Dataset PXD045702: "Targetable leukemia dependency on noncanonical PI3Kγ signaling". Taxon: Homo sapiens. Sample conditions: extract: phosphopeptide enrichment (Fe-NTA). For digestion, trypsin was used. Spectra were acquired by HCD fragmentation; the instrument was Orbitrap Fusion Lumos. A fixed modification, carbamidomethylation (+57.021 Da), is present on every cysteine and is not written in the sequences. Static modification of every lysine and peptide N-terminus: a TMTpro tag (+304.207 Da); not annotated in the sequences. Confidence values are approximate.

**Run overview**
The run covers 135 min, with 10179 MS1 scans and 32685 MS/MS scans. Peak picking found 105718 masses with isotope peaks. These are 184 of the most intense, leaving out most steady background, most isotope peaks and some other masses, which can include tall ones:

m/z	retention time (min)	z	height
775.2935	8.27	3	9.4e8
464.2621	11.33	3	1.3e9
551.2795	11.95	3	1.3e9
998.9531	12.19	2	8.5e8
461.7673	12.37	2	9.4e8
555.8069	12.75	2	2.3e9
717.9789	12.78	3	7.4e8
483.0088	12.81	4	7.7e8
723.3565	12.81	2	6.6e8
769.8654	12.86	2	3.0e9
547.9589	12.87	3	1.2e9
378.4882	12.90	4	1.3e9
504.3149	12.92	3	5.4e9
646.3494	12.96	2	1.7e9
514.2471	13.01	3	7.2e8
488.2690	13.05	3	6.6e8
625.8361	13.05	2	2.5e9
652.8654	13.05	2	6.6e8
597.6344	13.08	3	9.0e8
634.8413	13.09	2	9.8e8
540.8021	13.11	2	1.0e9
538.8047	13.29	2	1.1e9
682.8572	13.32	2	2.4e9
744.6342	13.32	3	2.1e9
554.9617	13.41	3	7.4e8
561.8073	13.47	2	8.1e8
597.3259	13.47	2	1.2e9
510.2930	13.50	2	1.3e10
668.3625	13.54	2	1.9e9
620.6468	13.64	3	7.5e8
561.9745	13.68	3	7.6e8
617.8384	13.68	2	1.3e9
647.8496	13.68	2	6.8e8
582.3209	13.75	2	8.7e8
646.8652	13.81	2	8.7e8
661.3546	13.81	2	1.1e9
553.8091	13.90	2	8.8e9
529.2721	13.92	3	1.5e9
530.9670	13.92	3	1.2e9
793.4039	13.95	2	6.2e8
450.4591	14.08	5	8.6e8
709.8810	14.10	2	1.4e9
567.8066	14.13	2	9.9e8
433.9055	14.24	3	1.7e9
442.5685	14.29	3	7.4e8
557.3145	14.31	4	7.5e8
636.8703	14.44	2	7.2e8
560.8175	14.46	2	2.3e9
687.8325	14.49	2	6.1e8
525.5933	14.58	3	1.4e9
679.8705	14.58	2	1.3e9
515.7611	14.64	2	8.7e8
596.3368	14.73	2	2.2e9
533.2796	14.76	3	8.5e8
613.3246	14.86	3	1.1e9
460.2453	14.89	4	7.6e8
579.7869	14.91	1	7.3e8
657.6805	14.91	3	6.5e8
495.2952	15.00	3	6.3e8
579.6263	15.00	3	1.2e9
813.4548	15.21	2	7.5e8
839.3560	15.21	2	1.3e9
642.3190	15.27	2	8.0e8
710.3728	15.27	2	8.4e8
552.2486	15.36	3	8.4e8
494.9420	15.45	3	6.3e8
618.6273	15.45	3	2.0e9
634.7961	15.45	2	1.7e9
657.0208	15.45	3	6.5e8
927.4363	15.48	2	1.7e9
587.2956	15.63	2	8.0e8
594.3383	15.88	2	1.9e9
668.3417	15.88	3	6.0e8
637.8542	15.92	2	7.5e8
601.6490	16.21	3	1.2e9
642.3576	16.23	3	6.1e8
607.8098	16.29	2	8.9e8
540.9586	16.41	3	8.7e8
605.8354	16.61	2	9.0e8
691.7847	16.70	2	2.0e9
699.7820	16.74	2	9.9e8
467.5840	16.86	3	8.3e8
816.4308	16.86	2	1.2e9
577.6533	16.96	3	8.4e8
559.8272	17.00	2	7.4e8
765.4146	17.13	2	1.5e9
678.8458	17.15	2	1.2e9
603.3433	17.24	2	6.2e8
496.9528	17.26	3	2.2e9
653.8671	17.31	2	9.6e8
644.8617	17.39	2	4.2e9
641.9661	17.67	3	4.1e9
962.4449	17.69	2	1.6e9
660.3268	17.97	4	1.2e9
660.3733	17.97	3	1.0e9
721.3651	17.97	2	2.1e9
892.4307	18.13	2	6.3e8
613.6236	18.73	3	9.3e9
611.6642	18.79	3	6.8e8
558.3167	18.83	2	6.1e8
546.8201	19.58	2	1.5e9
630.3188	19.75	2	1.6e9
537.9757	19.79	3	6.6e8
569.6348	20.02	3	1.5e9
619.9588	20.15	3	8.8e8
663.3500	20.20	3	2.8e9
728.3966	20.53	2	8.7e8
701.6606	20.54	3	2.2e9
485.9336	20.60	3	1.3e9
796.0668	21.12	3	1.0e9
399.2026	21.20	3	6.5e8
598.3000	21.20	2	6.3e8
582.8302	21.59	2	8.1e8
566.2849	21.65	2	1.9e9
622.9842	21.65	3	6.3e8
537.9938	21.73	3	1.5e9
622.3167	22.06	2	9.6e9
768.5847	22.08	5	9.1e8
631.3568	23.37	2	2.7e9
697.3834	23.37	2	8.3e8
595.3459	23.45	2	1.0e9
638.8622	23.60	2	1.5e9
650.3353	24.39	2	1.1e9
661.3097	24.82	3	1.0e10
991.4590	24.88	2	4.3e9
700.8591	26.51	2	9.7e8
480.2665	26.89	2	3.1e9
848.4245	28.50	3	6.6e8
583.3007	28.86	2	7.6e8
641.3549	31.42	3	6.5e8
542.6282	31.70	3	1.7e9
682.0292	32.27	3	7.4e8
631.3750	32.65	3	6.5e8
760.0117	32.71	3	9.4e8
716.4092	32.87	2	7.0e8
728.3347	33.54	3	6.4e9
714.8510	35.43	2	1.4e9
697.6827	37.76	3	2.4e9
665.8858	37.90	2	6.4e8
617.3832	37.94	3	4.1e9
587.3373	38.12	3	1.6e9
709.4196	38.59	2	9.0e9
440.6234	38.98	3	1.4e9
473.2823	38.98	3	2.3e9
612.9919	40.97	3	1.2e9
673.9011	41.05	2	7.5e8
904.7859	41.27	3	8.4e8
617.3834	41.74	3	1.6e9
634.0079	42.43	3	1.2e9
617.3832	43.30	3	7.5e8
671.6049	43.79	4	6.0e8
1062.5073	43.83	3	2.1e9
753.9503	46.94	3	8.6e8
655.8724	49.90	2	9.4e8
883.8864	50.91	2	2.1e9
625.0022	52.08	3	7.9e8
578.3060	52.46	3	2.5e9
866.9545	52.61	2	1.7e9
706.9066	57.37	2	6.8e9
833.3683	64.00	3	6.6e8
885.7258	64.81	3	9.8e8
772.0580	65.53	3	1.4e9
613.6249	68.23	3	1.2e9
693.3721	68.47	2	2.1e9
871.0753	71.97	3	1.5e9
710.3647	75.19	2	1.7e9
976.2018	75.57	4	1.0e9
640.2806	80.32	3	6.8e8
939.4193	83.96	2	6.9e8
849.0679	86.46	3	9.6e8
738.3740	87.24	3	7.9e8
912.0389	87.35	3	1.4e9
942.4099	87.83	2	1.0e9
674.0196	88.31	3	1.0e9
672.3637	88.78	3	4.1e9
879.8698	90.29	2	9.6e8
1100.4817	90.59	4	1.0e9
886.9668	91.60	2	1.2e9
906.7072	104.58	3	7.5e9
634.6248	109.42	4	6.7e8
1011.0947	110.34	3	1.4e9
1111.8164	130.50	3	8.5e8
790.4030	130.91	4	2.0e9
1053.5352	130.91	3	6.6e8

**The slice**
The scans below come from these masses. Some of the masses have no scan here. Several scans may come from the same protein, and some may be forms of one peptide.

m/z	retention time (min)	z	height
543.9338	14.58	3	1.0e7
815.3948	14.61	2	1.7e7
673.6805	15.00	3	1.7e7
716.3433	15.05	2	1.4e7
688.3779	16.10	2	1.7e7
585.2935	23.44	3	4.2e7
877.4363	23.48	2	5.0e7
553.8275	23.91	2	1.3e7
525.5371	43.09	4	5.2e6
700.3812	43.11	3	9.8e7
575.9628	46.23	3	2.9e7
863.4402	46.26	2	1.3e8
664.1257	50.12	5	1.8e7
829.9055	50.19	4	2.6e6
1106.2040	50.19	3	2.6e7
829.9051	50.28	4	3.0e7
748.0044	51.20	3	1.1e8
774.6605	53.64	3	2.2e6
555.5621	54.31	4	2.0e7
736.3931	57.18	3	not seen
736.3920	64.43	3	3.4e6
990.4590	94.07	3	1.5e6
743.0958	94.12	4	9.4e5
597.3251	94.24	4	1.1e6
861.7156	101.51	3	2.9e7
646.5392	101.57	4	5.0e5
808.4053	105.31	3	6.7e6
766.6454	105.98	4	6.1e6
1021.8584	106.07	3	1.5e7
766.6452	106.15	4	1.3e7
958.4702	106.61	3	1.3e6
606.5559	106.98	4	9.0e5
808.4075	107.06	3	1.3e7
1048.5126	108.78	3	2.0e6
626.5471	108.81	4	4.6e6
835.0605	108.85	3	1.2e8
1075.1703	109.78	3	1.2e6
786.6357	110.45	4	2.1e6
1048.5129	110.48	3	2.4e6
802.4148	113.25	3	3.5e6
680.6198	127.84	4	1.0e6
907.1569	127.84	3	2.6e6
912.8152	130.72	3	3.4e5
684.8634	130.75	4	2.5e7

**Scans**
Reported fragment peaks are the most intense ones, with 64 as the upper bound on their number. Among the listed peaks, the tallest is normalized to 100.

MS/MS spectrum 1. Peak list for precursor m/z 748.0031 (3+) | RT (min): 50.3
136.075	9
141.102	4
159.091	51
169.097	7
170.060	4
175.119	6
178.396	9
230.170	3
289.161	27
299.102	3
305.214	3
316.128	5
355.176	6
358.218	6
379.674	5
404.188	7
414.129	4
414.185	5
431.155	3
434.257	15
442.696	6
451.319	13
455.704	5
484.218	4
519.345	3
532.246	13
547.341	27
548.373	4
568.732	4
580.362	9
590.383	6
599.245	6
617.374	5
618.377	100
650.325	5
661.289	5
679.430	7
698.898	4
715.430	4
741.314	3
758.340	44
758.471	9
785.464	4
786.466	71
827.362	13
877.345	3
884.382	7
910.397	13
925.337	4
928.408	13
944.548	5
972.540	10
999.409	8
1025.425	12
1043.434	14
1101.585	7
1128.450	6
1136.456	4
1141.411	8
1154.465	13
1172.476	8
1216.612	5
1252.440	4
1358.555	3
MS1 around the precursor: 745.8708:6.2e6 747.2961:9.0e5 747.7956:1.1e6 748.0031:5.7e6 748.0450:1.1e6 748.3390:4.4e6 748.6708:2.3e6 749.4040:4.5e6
Candidate peptides:
1) ELAPAWEDTS(ph)PEQDNR (prob. 99%)
Annotated peaks: 618.377 b3 | 786.466 b5 | 159.091 imm(W) | 758.340 y6 | 547.341 b2 | 289.161 y2 | 434.257 b1 | 1043.434 y9-98 | 532.246 y4 | 928.408 y8-98 | 827.362 y7-98 | 972.540 b6 | 758.471 a5 | 1172.476 y10-98 | 1141.411 y9 | 169.097 int. AP | 1101.585 b7 | 404.188 y3 | 599.245 int. PAWED | 175.119 y1 | 355.176 int. PAW | 590.383 a3 | 1216.612 b8 | 414.185 y7-98^2 | 661.289 y5 | 316.128 int. WE | 379.674 y6^2 | 944.548 a6 | 925.337 y7 | 484.218 int. PAWE | 715.430 b4 | 1252.440 y10-18 | 141.102 int. AP-28 | 741.314 y6-17 | 519.345 a2 | 1358.555 y11-98 | 305.214 tag ion | 431.155 int. WED

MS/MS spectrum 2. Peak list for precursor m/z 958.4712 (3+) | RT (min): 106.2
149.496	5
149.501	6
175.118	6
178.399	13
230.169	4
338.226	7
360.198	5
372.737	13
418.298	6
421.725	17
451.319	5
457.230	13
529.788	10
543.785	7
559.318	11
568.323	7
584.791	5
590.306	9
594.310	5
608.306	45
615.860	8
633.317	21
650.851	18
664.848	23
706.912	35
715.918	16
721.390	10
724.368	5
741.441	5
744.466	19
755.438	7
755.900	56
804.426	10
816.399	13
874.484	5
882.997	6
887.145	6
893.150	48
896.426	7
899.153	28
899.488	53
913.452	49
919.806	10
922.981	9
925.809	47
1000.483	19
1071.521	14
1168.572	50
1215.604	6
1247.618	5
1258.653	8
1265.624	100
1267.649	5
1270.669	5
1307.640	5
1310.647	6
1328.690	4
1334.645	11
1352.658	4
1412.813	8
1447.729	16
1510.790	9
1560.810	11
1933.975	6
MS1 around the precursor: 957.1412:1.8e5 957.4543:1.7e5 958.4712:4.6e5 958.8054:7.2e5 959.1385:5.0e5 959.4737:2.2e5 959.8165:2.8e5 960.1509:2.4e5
Candidate peptides:
1) LTRS(ph)PFEIIS(ph)PPASPPEMVGQR (prob. 99%)
Annotated peaks: 1265.624 y12 | 755.900 b10-98^2 | 1168.572 y11 | 913.452 y8 | 925.809 precursor-98^3 | 608.306 b7^2 | 664.848 b8^2 | 633.317 y12^2 | 744.466 b4-98 | 1000.483 y9 | 421.725 b4^2 | 1447.729 y14-98 | 1071.521 y10 | 372.737 b4-98^2 | 457.230 y8^2 | 816.399 y7 | 1334.645 y13-98 | 559.318 b7-98^2 | 1560.810 y15-98 | 804.426 b11-98^2 | 721.390 b9^2 | 1510.790 b10-98 | 590.306 y5 | 615.860 b8-98^2 | 543.785 b6^2 | 896.426 y8-17 | 338.226 b3^2 | 1215.604 b7 | 175.118 y1 | 1933.975 y18-98 | 418.298 b1 | 724.368 y14-98^2 | 1247.618 y12-18 | 584.791 y11^2 | 360.198 y3 | 1328.690 b8

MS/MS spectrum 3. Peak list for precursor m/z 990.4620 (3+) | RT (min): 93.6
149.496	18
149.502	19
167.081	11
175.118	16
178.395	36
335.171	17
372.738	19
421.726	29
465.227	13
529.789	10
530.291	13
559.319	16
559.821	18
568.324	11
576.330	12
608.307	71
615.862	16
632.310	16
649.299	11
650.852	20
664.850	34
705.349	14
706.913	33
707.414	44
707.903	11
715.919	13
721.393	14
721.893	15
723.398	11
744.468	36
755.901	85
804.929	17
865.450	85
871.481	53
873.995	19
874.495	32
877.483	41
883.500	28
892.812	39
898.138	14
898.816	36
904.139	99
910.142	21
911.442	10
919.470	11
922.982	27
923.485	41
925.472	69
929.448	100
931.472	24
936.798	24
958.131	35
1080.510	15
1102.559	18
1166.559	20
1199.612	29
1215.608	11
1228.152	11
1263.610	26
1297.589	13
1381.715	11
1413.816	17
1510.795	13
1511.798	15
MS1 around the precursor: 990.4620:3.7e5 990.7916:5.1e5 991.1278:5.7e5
Relative to scan 2, this peptide measures about 95.97 Da heavier. Recurring here: that scan's b4^2, b7, b7^2, b8^2, b9^2 and y1.
Candidate peptides:
1) LTRS(ph)PFEIIS(ph)PPAS(ph)PPEM(ox)VGQR (prob. 85%)
Annotated peaks: 929.448 y8 | 755.901 b10-98^2 | 865.450 y8-64 | 608.307 b7^2 | 744.468 b4-98 | 664.850 b8^2 | 421.726 b4^2 | 1263.610 y12-98 | 1166.559 y11-98 | 372.738 b4-98^2 | 559.821 b7-98^2 isotope | 175.118 y1 | 615.862 b8-98^2 | 632.310 y12-98^2 | 559.319 b7-98^2 | 721.893 b9^2 isotope | 1511.798 b10-98 isotope | 721.393 b9^2 | 465.227 y8^2 | 1510.795 b10-98 | 1297.589 y12-64 | 1215.608 b7 | 911.442 y8-18

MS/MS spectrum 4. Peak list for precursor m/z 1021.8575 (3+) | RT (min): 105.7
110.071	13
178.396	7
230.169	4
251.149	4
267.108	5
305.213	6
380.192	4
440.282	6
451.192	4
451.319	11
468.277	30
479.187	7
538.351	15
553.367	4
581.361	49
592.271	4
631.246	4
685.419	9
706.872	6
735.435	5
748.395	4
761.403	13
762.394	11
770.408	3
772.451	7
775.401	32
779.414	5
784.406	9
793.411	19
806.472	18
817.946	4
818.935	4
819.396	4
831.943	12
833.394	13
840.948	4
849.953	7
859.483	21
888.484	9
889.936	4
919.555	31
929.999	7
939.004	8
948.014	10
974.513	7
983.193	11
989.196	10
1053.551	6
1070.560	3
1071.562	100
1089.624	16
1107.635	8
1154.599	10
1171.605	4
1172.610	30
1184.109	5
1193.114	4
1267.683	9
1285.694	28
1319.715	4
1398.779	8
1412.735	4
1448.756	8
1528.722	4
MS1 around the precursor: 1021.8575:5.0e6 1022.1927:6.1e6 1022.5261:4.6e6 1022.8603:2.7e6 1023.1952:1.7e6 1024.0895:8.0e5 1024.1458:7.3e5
Candidate peptides:
1) YLPGAITS(ph)PDEHILTPDSSFSK (prob. 90%)
2) YLPGAIT(ph)SPDEHILTPDSSFSK (prob. 10%)
Annotated peaks (best match): 1071.562 y7 | 581.361 b2 | 919.555 b6 | 468.277 b1 | 1172.610 y8 | 1285.694 y9 | 859.483 y5 | 806.472 b5 | 1089.624 b8-98 | 538.351 y2 | 110.071 imm(H) | 833.394 b12^2 | 451.319 y1 | 1154.599 y8-18 | 989.196 precursor-98^3 | 948.014 b15-98^2 | 1267.683 y9-18 | 685.419 y3 | 784.406 b12-98^2 | 1398.779 y10 | 772.451 y4 | 974.513 y6 | 479.187 int. ITS(ph)P | 440.282 a1 | 1053.551 y7-18 | 305.213 tag ion | 267.108 int. EH | 735.435 b4 | 1193.114 y20-98^2 | 592.271 int. PDEHI | 1528.722 b11 | 889.936 b13^2 | 251.149 int. HI | 553.367 a2 | 840.948 b13-98^2 | 380.192 int. EHI

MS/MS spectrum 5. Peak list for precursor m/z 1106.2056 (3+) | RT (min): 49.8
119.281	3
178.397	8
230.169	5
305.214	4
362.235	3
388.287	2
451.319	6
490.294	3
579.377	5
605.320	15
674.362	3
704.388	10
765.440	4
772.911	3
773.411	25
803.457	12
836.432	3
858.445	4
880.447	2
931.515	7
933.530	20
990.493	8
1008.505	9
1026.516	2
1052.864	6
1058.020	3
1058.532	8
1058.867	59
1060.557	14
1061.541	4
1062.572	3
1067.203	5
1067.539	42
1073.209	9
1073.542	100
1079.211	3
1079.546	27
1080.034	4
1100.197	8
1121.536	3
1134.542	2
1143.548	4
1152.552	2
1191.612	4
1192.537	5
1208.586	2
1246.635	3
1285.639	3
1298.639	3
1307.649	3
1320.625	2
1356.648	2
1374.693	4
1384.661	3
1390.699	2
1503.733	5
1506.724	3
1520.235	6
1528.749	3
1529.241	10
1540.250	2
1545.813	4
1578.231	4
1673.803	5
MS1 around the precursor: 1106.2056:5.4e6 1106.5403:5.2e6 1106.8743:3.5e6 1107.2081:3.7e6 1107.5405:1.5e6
Candidate peptides:
1) GQDVVQEWQETS(ph)PTREEPAGEQK (prob. 95%)
Annotated peaks: 1073.542 precursor-98^3 | 773.411 y11^2 | 933.530 y6 | 605.320 b3 | 1060.557 b7 | 803.457 b5 | 704.388 b4 | 1100.197 precursor-18^3 | 931.515 b6 | 451.319 y1 | 1673.803 b12-98 | 1503.733 b10 | 1192.537 b17^2 | 579.377 y2 | 765.440 y4 | 1143.548 b17-98^2 | 1374.693 b9 | 1080.034 y16-98^2 | 305.214 tag ion | 858.445 y13-98^2 | 1191.612 y8 | 1545.813 y11 | 1246.635 b8 | 1062.572 y7 | 1307.649 y20-98^2 | 490.294 b2 | 674.362 y9^2 | 1384.661 b22-98^2 | 362.235 b1 | 1208.586 y18-98^2 | 1320.625 b21-98^2 | 1356.648 y20^2

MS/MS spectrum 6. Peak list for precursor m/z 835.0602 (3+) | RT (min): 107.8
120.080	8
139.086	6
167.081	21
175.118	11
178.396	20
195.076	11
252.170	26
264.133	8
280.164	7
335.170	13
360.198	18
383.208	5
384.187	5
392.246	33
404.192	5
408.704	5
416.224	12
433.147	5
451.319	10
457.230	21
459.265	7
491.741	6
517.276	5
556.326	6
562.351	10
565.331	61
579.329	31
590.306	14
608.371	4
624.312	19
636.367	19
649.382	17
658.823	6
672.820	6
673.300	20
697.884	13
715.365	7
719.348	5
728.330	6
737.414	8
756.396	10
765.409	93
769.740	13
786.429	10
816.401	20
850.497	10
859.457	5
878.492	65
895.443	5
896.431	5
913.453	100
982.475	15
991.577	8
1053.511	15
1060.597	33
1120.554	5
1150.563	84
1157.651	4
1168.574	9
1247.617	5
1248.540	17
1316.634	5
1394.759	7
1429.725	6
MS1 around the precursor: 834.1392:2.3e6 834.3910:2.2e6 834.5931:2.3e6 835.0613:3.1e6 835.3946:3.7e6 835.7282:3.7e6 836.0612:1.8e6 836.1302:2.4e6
Compared with scan 2, this peptide measures about 370.23 Da lighter. Recurring here: that scan's y1, y3, y5, y7, y8 and y8^2.
Candidate peptides:
1) SPFEIIS(ph)PPAS(ph)PPEMVGQR (prob. 99%)
Annotated peaks: 913.453 y8 | 765.409 b4 | 1150.563 y11-98 | 878.492 b5 | 1060.597 b7-98 | 392.246 b1 | 457.230 y8^2 | 673.300 y12^2 | 816.401 y7 | 636.367 b3 | 624.312 y12-98^2 | 360.198 y3 | 1248.540 y11 | 982.475 y9-98 | 1053.511 y10-98 | 590.306 y5 | 175.118 y1 | 850.497 a5 | 737.414 a4 | 991.577 b6 | 120.080 imm(F) | 459.265 y4 | 491.741 y9-98^2 | 896.431 y8-17 | 1247.617 y12-98 | 895.443 y8-18 | 433.147 int. S(ph)PPA | 408.704 y7^2 | 719.348 y6 | 1157.651 b8-98 | 608.371 a3

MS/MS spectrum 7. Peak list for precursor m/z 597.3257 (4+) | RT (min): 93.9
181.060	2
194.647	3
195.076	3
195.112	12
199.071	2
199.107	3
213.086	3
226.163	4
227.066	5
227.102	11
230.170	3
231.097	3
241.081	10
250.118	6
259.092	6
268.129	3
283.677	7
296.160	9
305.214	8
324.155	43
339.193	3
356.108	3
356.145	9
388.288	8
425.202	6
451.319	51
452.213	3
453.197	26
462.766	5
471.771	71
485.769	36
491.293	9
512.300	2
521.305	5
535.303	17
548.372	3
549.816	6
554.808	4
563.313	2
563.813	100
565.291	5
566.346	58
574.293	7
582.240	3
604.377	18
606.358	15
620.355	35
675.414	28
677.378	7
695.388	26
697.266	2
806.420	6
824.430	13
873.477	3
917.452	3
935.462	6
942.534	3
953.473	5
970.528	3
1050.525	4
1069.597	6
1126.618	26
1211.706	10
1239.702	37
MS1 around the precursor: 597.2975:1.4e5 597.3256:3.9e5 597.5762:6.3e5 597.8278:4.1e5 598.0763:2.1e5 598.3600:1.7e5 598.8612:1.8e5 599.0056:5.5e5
Candidate peptides:
1) WLAES(-h2o)PVGLPPEEEDK (prob. 80%)
2) WLAE(-h2o)SPVGLPPEEEDK (prob. 5%)
Annotated peaks (best match): 566.346 y2 | 451.319 y1 | 324.155 int. PPE | 1239.702 b9 | 675.414 b3 | 1126.618 b8 | 453.197 int. PPEE | 695.388 y3 | 604.377 b2 | 824.430 y4 | 1211.706 a9 | 356.145 int. PEE | 491.293 b1 | 305.214 tag ion | 574.293 y7^2 | 283.677 y2^2 | 677.378 y3-18 | 1069.597 b7 | 806.420 y4-18 | 935.462 y5-18 | 953.473 y5 | 565.291 y7-18^2 | 226.163 y1^2 | 1050.525 y6 | 873.477 b5 | 582.240 int. PPEEE | 339.193 y3-18^2 | 942.534 a6 | 970.528 b6 | 697.266 int. PPEEED

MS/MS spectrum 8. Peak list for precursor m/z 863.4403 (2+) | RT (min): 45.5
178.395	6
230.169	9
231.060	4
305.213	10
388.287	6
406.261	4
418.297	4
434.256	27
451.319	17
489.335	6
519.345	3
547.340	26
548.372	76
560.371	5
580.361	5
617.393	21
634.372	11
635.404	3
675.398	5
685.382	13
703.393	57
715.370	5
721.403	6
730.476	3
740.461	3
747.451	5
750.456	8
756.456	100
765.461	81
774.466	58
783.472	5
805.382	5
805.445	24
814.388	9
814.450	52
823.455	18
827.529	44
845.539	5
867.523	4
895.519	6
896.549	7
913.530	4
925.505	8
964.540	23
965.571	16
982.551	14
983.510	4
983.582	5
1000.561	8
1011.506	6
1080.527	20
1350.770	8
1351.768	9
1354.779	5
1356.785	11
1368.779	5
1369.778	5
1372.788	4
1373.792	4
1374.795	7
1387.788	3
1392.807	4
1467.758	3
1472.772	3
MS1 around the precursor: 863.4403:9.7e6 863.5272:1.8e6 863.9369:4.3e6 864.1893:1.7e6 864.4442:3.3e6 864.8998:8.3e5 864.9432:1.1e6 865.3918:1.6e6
Candidate peptides:
1) ELSS(ph)PIS(ph)PK (prob. 99%)
Annotated peaks: 548.372 y2 | 703.393 b4-98 | 814.450 precursor-98^2 | 827.529 y5-98 | 434.256 b1 | 547.340 b2 | 617.393 y3-98 | 1080.527 b7-98 | 451.319 y1 | 634.372 b3 | 305.213 tag ion | 925.505 y5 | 1011.506 b6 | 715.370 y3 | 406.261 a1 | 983.510 a6 | 913.530 b6-98 | 519.345 a2 | 730.476 y4-98

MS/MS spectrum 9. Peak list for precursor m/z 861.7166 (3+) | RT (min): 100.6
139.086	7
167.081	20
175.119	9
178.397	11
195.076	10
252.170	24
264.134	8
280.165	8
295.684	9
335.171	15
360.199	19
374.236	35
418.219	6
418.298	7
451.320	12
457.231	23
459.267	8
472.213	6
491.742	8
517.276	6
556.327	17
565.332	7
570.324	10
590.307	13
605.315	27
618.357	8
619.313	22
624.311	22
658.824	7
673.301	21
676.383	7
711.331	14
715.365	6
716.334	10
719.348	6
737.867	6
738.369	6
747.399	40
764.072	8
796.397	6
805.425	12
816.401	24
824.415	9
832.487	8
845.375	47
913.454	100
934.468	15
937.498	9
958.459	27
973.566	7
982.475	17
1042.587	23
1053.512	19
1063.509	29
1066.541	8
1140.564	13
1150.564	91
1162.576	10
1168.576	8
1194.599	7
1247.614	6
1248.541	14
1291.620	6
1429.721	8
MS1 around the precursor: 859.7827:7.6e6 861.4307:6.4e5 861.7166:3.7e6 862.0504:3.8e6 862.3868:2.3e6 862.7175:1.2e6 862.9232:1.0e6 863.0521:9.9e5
Relative to scan 6, this peptide measures about 79.97 Da heavier. Recurring here: scan 6's y4, y5, y6, y7, y8, y8^2, y11 and y12^2. Shifted by that mass: that scan's b1 to 472.213, b3 to 716.334, b4 to 845.375, b5 to 958.459.
Candidate peptides:
1) S(ph)PFEIIS(ph)PPAS(ph)PPEMVGQR (prob. 99%)
Annotated peaks: 913.454 y8 | 1150.564 y11-98 | 845.375 b4 | 747.399 b4-98 | 958.459 b5 | 816.401 y7 | 457.231 y8^2 | 624.311 y12-98^2 | 673.301 y12^2 | 1053.512 y10-98 | 360.199 y3 | 982.475 y9-98 | 1248.541 y11 | 1140.564 b7-98 | 590.307 y5 | 716.334 b3 | 175.119 y1 | 491.742 y9-98^2 | 459.267 y4 | 618.357 b3-98 | 973.566 b6-98 | 719.348 y6 | 1247.614 y12-98 | 472.213 b1

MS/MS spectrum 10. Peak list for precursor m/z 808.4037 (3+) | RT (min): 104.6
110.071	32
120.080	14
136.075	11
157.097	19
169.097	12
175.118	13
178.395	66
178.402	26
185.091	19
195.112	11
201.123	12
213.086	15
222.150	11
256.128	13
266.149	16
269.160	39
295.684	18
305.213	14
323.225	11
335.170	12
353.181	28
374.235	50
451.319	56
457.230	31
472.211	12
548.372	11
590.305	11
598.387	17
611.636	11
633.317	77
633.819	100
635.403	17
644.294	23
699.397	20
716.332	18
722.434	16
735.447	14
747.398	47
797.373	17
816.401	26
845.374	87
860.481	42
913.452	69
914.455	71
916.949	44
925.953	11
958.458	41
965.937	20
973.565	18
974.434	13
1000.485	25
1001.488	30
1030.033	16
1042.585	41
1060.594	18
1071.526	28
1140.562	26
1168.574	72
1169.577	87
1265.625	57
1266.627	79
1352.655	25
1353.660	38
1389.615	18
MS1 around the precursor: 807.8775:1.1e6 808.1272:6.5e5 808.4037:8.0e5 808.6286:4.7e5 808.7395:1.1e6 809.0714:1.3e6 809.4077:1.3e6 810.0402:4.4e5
Relative to scan 6, the neutral mass is about 79.97 Da lighter. Recurring here: scan 6's y1, y5, y7, y8 and y8^2. Shifted by that mass, divided by the ion's charge: that scan's y11 to 1168.574, y12^2 to 633.317.
Candidate peptides:
1) S(ph)PFEIISPPASPPEMVGQR (prob. 99%)
Annotated peaks: 633.819 y12^2 isotope | 1169.577 y11 isotope | 845.374 b4 | 1266.627 y12 isotope | 633.317 y12^2 | 1168.574 y11 | 914.455 y8 isotope | 913.452 y8 | 1265.625 y12 | 747.398 b4-98 | 860.481 b5-98 | 958.458 b5 | 457.230 y8^2 | 1001.488 y9 isotope | 353.181 int. SPPA | 816.401 y7 | 1140.562 b7-18 | 1000.485 y9 | 973.565 b6-98 | 1060.594 b7-98 | 716.332 b3 | 266.149 int. PPA | 120.080 imm(F) | 305.213 tag ion | 256.128 int. PAS | 175.118 y1 | 472.211 b1 | 590.305 y5

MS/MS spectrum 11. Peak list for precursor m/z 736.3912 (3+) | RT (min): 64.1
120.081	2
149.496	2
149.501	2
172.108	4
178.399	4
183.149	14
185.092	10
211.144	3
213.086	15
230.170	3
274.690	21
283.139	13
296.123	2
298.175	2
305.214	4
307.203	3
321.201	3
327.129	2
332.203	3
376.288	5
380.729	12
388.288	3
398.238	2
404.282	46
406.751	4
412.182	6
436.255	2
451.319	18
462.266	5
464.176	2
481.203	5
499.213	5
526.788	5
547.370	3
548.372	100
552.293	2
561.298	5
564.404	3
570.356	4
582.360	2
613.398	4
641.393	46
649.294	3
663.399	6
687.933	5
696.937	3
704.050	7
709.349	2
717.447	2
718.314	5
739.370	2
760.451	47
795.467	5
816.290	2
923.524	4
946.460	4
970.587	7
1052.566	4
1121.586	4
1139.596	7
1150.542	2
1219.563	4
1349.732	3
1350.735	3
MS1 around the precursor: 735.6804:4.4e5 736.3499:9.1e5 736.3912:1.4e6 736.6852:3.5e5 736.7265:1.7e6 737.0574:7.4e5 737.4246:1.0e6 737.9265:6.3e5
Candidate peptides:
1) VPS(ph)APGQESPIPDPK (prob. 99%)
Annotated peaks: 548.372 y2 | 760.451 y4 | 641.393 b4-98 | 404.282 b1 | 274.690 y2^2 | 451.319 y1 | 213.086 int. PD | 183.149 int. PI-28 | 283.139 int. PGQ | 380.729 y4^2 | 185.092 int. SP | 1139.596 b9-98 | 970.587 y6 | 412.182 int. PGQE | 663.399 y3 | 499.213 int. PGQES | 376.288 a1 | 795.467 b6-98 | 570.356 b3-98 | 1052.566 b8-98 | 305.214 tag ion | 923.524 b7-98 | 1219.563 b9-18 | 1350.735 b11-98 isotope | 211.144 int. PI | 1349.732 b11-98 | 332.203 y3^2 | 298.175 int. SPI | 739.370 b4 | 1150.542 b8

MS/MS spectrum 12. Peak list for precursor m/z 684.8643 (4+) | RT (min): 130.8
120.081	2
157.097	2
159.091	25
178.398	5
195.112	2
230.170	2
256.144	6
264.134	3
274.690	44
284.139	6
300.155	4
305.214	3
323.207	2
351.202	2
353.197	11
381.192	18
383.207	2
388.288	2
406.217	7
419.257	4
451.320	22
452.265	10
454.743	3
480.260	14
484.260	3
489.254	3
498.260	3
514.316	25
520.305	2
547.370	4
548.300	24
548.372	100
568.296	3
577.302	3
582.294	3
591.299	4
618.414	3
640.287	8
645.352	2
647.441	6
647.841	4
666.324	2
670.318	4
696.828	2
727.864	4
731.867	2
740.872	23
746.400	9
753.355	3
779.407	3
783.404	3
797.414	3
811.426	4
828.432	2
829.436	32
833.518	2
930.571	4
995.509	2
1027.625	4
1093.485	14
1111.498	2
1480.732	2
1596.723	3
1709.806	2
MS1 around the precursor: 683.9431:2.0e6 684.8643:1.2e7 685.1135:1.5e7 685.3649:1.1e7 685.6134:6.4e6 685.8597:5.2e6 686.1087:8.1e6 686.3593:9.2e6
Candidate peptides:
1) NEPTT(ph)PSWLADIPPWVPK (prob. 95%)
Annotated peaks: 548.372 y2 | 274.690 y2^2 | 829.436 b5-98 | 514.316 y6^2 | 159.091 imm(W) | 548.300 b2 | 451.320 y1 | 381.192 int. PPW | 1093.485 b7-18 | 480.260 int. PPWV | 746.400 b4 | 284.139 int. PW | 647.441 y3 | 256.144 int. PW-28 | 670.318 int. PSWLAD | 300.155 int. LAD | 930.571 y5 | 1027.625 y6 | 419.257 b1 | 1596.723 b11 | 305.214 tag ion | 383.207 int. PWV | 520.305 a2 | 1709.806 b12 | 195.112 int. PP | 1111.498 b7 | 645.352 b3 | 833.518 y4

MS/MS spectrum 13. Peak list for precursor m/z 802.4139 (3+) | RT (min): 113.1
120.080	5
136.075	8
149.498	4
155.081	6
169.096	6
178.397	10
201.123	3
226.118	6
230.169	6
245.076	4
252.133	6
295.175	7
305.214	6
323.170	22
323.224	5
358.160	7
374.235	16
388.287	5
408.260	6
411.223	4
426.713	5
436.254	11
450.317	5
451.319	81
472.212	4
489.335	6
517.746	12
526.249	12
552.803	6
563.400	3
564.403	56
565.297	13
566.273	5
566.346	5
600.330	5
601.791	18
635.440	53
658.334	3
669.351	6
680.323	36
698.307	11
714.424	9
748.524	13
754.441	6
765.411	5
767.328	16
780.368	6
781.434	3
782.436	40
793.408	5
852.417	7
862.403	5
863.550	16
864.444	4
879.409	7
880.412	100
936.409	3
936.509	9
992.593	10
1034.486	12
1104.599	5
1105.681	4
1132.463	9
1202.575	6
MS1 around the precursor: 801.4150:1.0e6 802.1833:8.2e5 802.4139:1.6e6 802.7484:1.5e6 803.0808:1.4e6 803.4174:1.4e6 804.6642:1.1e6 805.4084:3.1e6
Candidate peptides:
1) S(ph)PES(ph)LPGPALEDIAIK (prob. 99%)
Annotated peaks: 880.412 b5-98 | 451.319 y1 | 564.403 y2 | 635.440 y3 | 323.170 int. PGPA | 863.550 y5 | 767.328 b4-98 | 748.524 y4 | 565.297 int. PGPALE | 1034.486 b7-98 | 526.249 int. PALED | 436.254 int. PGPAL | 698.307 b3 | 992.593 y6 | 1132.463 b7 | 714.424 y11^2 | 358.160 int. LED | 1202.575 b9-98 | 155.081 int. PG | 169.096 int. PA | 252.133 int. PGP | 226.118 int. GPA | 305.214 tag ion | 600.330 b3-98 | 472.212 b1 | 411.223 int. PALE | 245.076 int. ED | 1105.681 y7

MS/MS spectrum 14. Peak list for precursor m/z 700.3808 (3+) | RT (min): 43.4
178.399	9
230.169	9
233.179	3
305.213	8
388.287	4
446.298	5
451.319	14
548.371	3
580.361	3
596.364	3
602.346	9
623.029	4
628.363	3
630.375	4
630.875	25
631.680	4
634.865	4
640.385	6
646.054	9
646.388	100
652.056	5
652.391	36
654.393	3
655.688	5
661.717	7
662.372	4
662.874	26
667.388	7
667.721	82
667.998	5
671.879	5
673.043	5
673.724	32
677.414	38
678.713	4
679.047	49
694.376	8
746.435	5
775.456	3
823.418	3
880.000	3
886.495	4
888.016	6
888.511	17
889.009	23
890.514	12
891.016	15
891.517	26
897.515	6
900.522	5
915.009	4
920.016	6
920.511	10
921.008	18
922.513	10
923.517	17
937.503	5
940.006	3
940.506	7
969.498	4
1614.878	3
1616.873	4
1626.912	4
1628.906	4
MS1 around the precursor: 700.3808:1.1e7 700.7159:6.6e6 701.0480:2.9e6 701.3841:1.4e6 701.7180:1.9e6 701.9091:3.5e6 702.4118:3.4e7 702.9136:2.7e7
Candidate peptides:
1) M(ox)LEEKS(ph)PEK (prob. 99%)
Annotated peaks: 667.721 precursor-98^3 | 679.047 precursor-64^3 | 677.414 y3 | 662.874 b6-98^2 | 451.319 y1 | 694.376 b3 | 305.213 tag ion | 746.435 y4-98 | 630.375 b3-64 | 775.456 y8-98^2 | 628.363 b5^2 | 580.361 y2 | 654.393 y6-98^2 | 823.418 b4

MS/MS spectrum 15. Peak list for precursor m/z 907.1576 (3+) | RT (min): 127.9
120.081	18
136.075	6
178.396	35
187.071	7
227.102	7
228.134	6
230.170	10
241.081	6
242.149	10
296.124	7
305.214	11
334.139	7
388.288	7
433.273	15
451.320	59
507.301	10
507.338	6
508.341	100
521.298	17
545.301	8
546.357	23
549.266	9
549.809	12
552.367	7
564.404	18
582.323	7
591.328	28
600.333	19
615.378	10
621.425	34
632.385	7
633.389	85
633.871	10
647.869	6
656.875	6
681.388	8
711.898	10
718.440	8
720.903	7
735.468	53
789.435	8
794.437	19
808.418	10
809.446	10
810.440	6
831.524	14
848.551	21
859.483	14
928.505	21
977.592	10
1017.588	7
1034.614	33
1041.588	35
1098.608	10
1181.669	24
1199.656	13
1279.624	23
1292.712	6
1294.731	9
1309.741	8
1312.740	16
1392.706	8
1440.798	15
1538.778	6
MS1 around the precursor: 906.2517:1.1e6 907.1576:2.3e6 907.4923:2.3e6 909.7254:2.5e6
Candidate peptides:
1) QLSPES(ph)LGTLQFGELNLGK (prob. 99%)
Annotated peaks: 508.341 y2 | 633.389 b3 | 451.320 y1 | 735.468 y4 | 1041.588 b7-98 | 621.425 y3 | 1034.614 y7 | 1279.624 b9-18 | 546.357 b2 | 848.551 y5 | 928.505 b6-98 | 120.081 imm(F) | 1312.740 b10-98 | 433.273 b1 | 1440.798 b11-98 | 859.483 b5 | 831.524 y5-17 | 1199.656 b9-98 | 305.214 tag ion | 242.149 int. LQ | 977.592 y6 | 615.378 b3-18 | 1098.608 b8-98 | 718.440 y4-17 | 1309.741 y9 | 1392.706 b10-18 | 1017.588 y7-17 | 334.139 int. FGE | 227.102 int. PE | 187.071 int. GE | 228.134 int. LN | 1292.712 y9-17 | 1538.778 b11

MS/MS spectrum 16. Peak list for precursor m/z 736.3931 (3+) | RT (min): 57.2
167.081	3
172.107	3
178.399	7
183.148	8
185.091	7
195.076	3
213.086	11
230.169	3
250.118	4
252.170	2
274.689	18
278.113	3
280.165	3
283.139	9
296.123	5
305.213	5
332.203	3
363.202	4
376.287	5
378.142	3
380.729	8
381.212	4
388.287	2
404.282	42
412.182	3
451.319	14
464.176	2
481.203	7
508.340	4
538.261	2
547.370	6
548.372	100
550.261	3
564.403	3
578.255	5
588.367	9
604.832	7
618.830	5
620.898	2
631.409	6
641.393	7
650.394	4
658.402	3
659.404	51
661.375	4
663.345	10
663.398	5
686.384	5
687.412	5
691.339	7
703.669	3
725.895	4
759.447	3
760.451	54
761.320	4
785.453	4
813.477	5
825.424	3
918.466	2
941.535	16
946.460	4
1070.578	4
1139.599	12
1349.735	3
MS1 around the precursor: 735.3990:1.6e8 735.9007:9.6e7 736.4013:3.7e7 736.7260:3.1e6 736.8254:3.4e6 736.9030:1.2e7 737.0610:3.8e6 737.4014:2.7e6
Same precursor as scan 11, but 7 min earlier. A modification may sit on another residue here, which would move the fragments between the two sites. Shared peaks include scan 11's b1, y1, y2, y2^2, y3, y3^2, y4 and y4^2.
Candidate peptides:
1) VPSAPGQES(ph)PIPDPK (prob. 99%)
Annotated peaks: 548.372 y2 | 760.451 y4 | 659.404 b4 | 404.282 b1 | 274.689 y2^2 | 941.535 b7 | 451.319 y1 | 1139.599 b9-98 | 213.086 int. PD | 588.367 b3 | 283.139 int. PGQ | 380.729 y4^2 | 641.393 b4-18 | 185.091 int. PS | 631.409 a4 | 813.477 b6 | 663.398 y3 | 305.213 tag ion | 376.287 a1 | 725.895 y11-98^2 | 1070.578 b8 | 1349.735 b11-98 | 412.182 int. PGQE | 378.142 int. S(ph)PI | 332.203 y3^2 | 167.081 int. PS-18 | 538.261 int. PSAPGQ

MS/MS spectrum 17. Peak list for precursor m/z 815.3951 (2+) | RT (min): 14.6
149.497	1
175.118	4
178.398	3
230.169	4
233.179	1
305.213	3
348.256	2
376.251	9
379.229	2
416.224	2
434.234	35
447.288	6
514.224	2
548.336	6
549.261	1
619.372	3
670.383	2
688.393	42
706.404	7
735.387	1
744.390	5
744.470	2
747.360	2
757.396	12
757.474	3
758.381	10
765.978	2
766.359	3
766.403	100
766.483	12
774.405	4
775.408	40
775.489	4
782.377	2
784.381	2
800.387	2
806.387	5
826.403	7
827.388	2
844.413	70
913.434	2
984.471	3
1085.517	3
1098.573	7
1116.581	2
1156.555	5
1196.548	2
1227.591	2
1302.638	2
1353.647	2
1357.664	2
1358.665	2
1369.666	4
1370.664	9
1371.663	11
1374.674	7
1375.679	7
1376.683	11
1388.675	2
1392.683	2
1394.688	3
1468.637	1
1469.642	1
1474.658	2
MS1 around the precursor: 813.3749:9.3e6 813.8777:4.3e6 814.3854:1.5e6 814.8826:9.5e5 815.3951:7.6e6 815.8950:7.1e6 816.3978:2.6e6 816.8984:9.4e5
Candidate peptides:
1) AATAS(ph)PPTDGTTR (prob. 99%)
Annotated peaks: 766.403 precursor-98^2 | 844.413 y8 | 688.393 b5-98 | 434.234 y4 | 376.251 b1 | 1098.573 b9-98 | 826.403 y8-18 | 447.288 b2 | 548.336 b3 | 806.387 precursor-18^2 | 1156.555 y12-98 | 175.118 y1 | 1085.517 y11-98 | 619.372 b4 | 305.213 tag ion | 984.471 y10-98 | 827.388 y8-17 | 416.224 y4-18 | 348.256 a1 | 913.434 y9-98 | 747.360 y7 | 1196.548 b9 | 549.261 y5

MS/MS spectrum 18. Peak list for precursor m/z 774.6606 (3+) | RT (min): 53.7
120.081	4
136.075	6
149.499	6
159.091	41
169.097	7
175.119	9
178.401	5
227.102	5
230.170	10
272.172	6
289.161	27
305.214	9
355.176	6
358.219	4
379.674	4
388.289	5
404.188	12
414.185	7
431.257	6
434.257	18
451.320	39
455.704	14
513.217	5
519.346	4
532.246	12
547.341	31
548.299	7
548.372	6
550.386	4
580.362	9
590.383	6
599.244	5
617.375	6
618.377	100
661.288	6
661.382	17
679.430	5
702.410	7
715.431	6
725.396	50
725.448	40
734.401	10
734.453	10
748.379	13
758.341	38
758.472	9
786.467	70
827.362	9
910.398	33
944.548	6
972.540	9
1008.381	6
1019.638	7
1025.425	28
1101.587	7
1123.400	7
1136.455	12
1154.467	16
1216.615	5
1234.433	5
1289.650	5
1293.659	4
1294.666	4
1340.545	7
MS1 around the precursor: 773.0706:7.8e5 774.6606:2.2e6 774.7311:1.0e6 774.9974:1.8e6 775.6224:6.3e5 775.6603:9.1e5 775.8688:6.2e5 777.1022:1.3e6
Relative to scan 1, the neutral mass is about 79.97 Da heavier. Shared peaks include that scan's b8, y1, y2, y3, y4, y5, y6 and y6^2.
Candidate peptides:
1) ELAPAWEDT(ph)S(ph)PEQDNR (prob. 99%)
Annotated peaks: 618.377 b3 | 786.467 b5 | 159.091 imm(W) | 758.341 y6 | 547.341 b2 | 289.161 y2 | 434.257 b1 | 532.246 y4 | 404.188 y3 | 758.472 a5 | 827.362 y7-98 | 972.540 b6 | 305.214 tag ion | 175.119 y1 | 1123.400 y9-98 | 1101.587 b7 | 414.185 y7-98^2 | 169.097 int. AP | 590.383 a3 | 944.548 a6 | 1008.381 y8-98 | 715.431 b4 | 355.176 int. PAW | 661.288 y5 | 599.244 int. PAWED | 1216.615 b8 | 227.102 int. PE | 379.674 y6^2 | 519.346 a2

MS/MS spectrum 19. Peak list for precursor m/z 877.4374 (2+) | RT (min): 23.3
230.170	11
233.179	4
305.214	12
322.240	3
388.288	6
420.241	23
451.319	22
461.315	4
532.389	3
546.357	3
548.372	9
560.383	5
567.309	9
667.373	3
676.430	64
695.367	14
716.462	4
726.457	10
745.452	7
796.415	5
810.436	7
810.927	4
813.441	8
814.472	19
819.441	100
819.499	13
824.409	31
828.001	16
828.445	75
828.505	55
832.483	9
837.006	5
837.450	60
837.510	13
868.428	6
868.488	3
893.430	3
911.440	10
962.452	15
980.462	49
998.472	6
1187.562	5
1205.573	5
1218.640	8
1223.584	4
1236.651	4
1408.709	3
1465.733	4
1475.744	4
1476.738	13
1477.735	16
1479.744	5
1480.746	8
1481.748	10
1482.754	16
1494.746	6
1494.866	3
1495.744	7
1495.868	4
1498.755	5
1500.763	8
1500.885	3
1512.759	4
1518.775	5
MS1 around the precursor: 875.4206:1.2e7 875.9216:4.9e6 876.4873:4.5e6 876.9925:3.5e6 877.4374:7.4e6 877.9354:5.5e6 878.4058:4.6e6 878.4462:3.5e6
Candidate peptides:
1) DFQESS(ph)PQK (prob. 99%)
Annotated peaks: 828.445 precursor-98^2 | 676.430 y3 | 980.462 b6-98 | 824.409 b4 | 420.241 b1 | 451.319 y1 | 695.367 b3 | 305.214 tag ion | 911.440 b5 | 832.483 y5-98 | 567.309 b2 | 745.452 y4-98 | 868.428 precursor-18^2 | 796.415 a4 | 1187.562 y7 | 1205.573 b8-98 | 1236.651 y8-98 | 667.373 a3 | 893.430 b5-18

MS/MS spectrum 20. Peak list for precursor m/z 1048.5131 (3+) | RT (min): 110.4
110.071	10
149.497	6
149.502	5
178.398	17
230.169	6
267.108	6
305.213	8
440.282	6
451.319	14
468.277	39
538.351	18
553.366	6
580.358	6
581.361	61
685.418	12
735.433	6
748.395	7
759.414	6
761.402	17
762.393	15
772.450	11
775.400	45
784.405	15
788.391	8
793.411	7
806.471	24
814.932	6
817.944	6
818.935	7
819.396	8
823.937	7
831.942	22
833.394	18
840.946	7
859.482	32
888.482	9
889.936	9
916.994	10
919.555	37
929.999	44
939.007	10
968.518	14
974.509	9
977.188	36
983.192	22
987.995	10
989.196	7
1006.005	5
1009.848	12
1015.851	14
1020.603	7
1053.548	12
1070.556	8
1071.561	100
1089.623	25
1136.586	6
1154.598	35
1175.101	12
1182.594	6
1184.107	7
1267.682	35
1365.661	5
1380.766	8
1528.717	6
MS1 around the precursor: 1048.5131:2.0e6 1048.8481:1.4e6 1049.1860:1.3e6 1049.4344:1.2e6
Compared with scan 4, the neutral mass is about 79.97 Da heavier. Recurring here: scan 4's b13^2, y1, y2, y3, y4, y5, y6 and y7. Shifted by that mass: scan 4's y9 to 1365.661.
Candidate peptides:
1) YLPGAITS(ph)PDEHILT(ph)PDSSFSK (prob. 99%)
Annotated peaks: 1071.561 y7 | 581.361 b2 | 468.277 b1 | 919.555 b6 | 1267.682 y9-98 | 1154.598 y8-98 | 859.482 y5 | 1089.623 b8-98 | 806.471 b5 | 538.351 y2 | 833.394 b12^2 | 784.405 b12-98^2 | 1015.851 precursor-98^3 | 451.319 y1 | 685.418 y3 | 1053.548 y7-18 | 772.450 y4 | 987.995 b15-98^2 | 110.071 imm(H) | 889.936 b13^2 | 974.509 y6 | 1380.766 y10-98 | 305.213 tag ion | 840.946 b13-98^2 | 1020.603 b7 | 823.937 y12-98^2 | 735.433 b4 | 1528.717 b11 | 759.414 y11-98^2 | 440.282 a1 | 553.366 a2 | 267.108 int. EH | 1365.661 y9

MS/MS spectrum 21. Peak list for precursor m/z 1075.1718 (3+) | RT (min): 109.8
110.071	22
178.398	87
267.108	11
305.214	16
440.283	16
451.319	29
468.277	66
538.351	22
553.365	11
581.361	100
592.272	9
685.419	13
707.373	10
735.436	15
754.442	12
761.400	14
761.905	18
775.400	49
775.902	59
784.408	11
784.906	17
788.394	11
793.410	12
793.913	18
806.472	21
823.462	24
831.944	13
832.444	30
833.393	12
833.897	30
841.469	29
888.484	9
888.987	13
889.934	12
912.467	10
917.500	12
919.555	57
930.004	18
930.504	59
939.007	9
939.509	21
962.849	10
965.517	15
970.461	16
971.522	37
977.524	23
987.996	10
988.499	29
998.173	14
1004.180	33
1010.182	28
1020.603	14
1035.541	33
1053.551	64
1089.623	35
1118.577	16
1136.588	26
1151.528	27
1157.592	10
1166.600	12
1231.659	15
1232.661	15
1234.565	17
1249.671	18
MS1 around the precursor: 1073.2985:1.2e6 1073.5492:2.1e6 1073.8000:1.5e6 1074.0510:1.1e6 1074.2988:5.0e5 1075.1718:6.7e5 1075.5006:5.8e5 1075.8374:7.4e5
Compared with scan 20, this peptide measures about 79.98 Da heavier. The peaks in common include that scan's b5, b6, b7, b12^2, b13^2, y1, y2 and y3. Moved by the same mass: scan 20's y7 to 1151.528.
Candidate peptides:
1) YLPGAITS(ph)PDEHILT(ph)PDSS(ph)FSK (prob. 85%)
2) YLPGAITS(ph)PDEHILT(ph)PDS(ph)SFSK (prob. 10%)
Annotated peaks (best match): 581.361 b2 | 468.277 b1 | 1053.551 y7-98 | 919.555 b6 | 1089.623 b8-98 | 841.469 y5-98 | 451.319 y1 | 1151.528 y7 | 538.351 y2 | 110.071 imm(H) | 806.472 b5 | 1234.565 y8-98 | 784.906 b12-98^2 isotope | 305.214 tag ion | 440.283 a1 | 735.436 b4 | 1020.603 b7 | 685.419 y3 | 754.442 y4-98 | 889.934 b13^2 | 833.393 b12^2 | 553.365 a2 | 784.408 b12-98^2 | 987.996 b15-98^2 | 592.272 int. PDEHI

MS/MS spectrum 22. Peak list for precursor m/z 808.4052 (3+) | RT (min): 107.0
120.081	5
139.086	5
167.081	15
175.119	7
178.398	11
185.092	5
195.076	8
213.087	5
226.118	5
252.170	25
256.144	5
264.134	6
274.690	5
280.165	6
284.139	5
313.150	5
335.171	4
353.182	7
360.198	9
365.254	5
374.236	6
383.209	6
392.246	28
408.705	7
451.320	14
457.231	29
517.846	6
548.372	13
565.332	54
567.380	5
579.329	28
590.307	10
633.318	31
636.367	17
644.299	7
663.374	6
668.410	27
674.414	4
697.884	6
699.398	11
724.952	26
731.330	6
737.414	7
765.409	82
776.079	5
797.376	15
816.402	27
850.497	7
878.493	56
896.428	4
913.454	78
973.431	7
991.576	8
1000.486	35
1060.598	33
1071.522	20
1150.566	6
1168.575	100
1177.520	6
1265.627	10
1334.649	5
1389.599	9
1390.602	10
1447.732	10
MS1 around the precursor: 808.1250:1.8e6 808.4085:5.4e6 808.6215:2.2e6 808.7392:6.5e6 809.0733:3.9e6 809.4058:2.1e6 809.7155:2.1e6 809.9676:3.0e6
The same precursor as scan 10, but 2 min later. A modification may sit on another residue here, which would move the fragments between the two sites. Recurring here: that scan's y5, y7, y8, y8^2, y9, y11, y12 and y12^2.
Candidate peptides:
1) SPFEIIS(ph)PPASPPEMVGQR (prob. 99%)
Annotated peaks: 1168.575 y11 | 765.409 b4 | 913.454 y8 | 878.493 b5 | 1000.486 y9 | 1060.598 b7-98 | 633.318 y12^2 | 457.231 y8^2 | 392.246 b1 | 816.402 y7 | 1071.522 y10 | 636.367 b3 | 167.081 int. SP-18 | 1265.627 y12 | 590.307 y5 | 1447.732 y14-98 | 360.198 y3 | 991.576 b6 | 850.497 a5 | 353.182 int. PPAS | 408.705 y7^2 | 175.119 y1 | 737.414 a4 | 1150.566 y11-18 | 120.081 imm(F) | 185.092 int. SP | 896.428 y8-17

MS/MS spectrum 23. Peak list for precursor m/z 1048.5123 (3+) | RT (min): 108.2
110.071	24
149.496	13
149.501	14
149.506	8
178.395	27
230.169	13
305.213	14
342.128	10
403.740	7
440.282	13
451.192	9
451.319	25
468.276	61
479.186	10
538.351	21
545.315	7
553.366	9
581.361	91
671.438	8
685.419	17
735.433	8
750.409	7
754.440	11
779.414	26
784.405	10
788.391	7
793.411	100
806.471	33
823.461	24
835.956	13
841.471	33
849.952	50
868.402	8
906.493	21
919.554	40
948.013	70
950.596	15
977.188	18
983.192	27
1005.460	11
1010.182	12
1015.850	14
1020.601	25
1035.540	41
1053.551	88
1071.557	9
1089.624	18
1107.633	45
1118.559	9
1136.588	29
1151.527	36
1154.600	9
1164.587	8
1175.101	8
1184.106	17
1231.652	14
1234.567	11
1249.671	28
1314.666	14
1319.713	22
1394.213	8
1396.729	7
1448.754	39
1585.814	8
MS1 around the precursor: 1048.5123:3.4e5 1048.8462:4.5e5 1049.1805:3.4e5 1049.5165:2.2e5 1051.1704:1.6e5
Same precursor as scan 20, but 2 min earlier. A modification may sit on another residue here, which would move the fragments between the two sites. Shared peaks include that scan's b2, b4, b5, b6, b7, y1, y2 and y3.
Candidate peptides:
1) YLPGAITSPDEHILT(ph)PDSS(ph)FSK (prob. 85%)
2) YLPGAITSPDEHILT(ph)PDS(ph)SFSK (prob. 10%)
Annotated peaks (best match): 793.411 b12^2 | 581.361 b2 | 1053.551 y7-98 | 948.013 b15-98^2 | 468.276 b1 | 849.952 b13^2 | 1107.633 b8 | 919.554 b6 | 1448.754 b11 | 1151.527 y7 | 841.471 y5-98 | 806.471 b5 | 1020.601 b7 | 451.319 y1 | 110.071 imm(H) | 1319.713 b10 | 906.493 b14^2 | 538.351 y2 | 1089.624 b8-18 | 685.419 y3 | 1015.850 precursor-98^3 | 305.213 tag ion | 440.282 a1 | 754.440 y4-98 | 1234.567 y8-98 | 784.405 b12-18^2 | 342.128 int. PDE | 479.186 int. PDEH | 553.366 a2 | 1585.814 b12 | 735.433 b4

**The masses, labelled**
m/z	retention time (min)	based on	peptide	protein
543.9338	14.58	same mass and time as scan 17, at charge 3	AATAS(ph)PPTDGTTR	MAP1A
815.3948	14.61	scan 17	AATAS(ph)PPTDGTTR	MAP1A
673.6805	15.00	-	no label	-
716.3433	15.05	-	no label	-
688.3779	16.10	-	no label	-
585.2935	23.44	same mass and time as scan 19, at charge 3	DFQESS(ph)PQK	MAP1A
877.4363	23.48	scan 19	DFQESS(ph)PQK	MAP1A
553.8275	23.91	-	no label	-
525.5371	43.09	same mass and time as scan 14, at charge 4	M(ox)LEEKS(ph)PEK	MAP1A
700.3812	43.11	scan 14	M(ox)LEEKS(ph)PEK	MAP1A
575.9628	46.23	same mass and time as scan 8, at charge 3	ELSS(ph)PIS(ph)PK	MAP1A
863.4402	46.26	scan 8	ELSS(ph)PIS(ph)PK	MAP1A
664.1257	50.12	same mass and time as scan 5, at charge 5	GQDVVQEWQETS(ph)PTREEPAGEQK	MAP1A
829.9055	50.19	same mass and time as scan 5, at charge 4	GQDVVQEWQETS(ph)PTREEPAGEQK	MAP1A
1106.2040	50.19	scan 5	GQDVVQEWQETS(ph)PTREEPAGEQK	MAP1A
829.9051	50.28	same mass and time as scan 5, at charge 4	GQDVVQEWQETS(ph)PTREEPAGEQK	MAP1A
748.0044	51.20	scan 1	ELAPAWEDTS(ph)PEQDNR	MAP1A
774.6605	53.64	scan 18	ELAPAWEDT(ph)S(ph)PEQDNR	MAP1A
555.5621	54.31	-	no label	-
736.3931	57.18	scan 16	VPSAPGQES(ph)PIPDPK	MAP1A
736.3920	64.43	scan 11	VPS(ph)APGQESPIPDPK	MAP1A
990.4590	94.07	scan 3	LTRS(ph)PFEIIS(ph)PPAS(ph)PPEM(ox)VGQR	MAP1A
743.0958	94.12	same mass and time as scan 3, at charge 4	LTRS(ph)PFEIIS(ph)PPAS(ph)PPEM(ox)VGQR	MAP1A
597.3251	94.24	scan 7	WLAES(-h2o)PVGLPPEEEDK (site uncertain)	MAP1A
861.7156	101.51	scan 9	S(ph)PFEIIS(ph)PPAS(ph)PPEMVGQR	MAP1A
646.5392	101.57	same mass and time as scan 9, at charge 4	S(ph)PFEIIS(ph)PPAS(ph)PPEMVGQR	MAP1A
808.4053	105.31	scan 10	S(ph)PFEIISPPASPPEMVGQR	MAP1A
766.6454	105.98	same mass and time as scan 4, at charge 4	YLPGAITS(ph)PDEHILTPDSSFSK (site uncertain)	MAP1A
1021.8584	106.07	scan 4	YLPGAITS(ph)PDEHILTPDSSFSK (site uncertain)	MAP1A
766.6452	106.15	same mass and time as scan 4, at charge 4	YLPGAITS(ph)PDEHILTPDSSFSK (site uncertain)	MAP1A
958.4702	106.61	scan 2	LTRS(ph)PFEIIS(ph)PPASPPEMVGQR	MAP1A
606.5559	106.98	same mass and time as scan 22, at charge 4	SPFEIIS(ph)PPASPPEMVGQR	MAP1A
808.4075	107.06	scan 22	SPFEIIS(ph)PPASPPEMVGQR	MAP1A
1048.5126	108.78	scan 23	YLPGAITSPDEHILT(ph)PDSS(ph)FSK (site uncertain)	MAP1A
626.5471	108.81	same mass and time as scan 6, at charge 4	SPFEIIS(ph)PPAS(ph)PPEMVGQR	MAP1A
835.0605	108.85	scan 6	SPFEIIS(ph)PPAS(ph)PPEMVGQR	MAP1A
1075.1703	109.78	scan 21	YLPGAITS(ph)PDEHILT(ph)PDSS(ph)FSK (site uncertain)	MAP1A
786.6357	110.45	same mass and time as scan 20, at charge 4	YLPGAITS(ph)PDEHILT(ph)PDSSFSK	MAP1A
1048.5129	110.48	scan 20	YLPGAITS(ph)PDEHILT(ph)PDSSFSK	MAP1A
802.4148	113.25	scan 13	S(ph)PES(ph)LPGPALEDIAIK	MAP1A
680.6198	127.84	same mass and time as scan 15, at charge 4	QLSPES(ph)LGTLQFGELNLGK	MAP1A
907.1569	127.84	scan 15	QLSPES(ph)LGTLQFGELNLGK	MAP1A
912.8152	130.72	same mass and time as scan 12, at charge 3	NEPTT(ph)PSWLADIPPWVPK	MAP1A
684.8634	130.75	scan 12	NEPTT(ph)PSWLADIPPWVPK	MAP1A

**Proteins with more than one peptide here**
- Scans 1, 2, 3, 4, 5, 6, 7, 8, 9, 10, 11, 12, 13, 14, 15, 16, 17, 18, 19, 20, 21, 22 and 23: 14 peptides of Microtubule-associated protein 1A (MAP1A, P78559). These scans cover residues 1216-1234, 1260-1272, 1304-1341, 1595-1603, 1643-1681, 1757-1765, 1772-1824, 1831-1848 and 2016-2024 of its 2803 residues.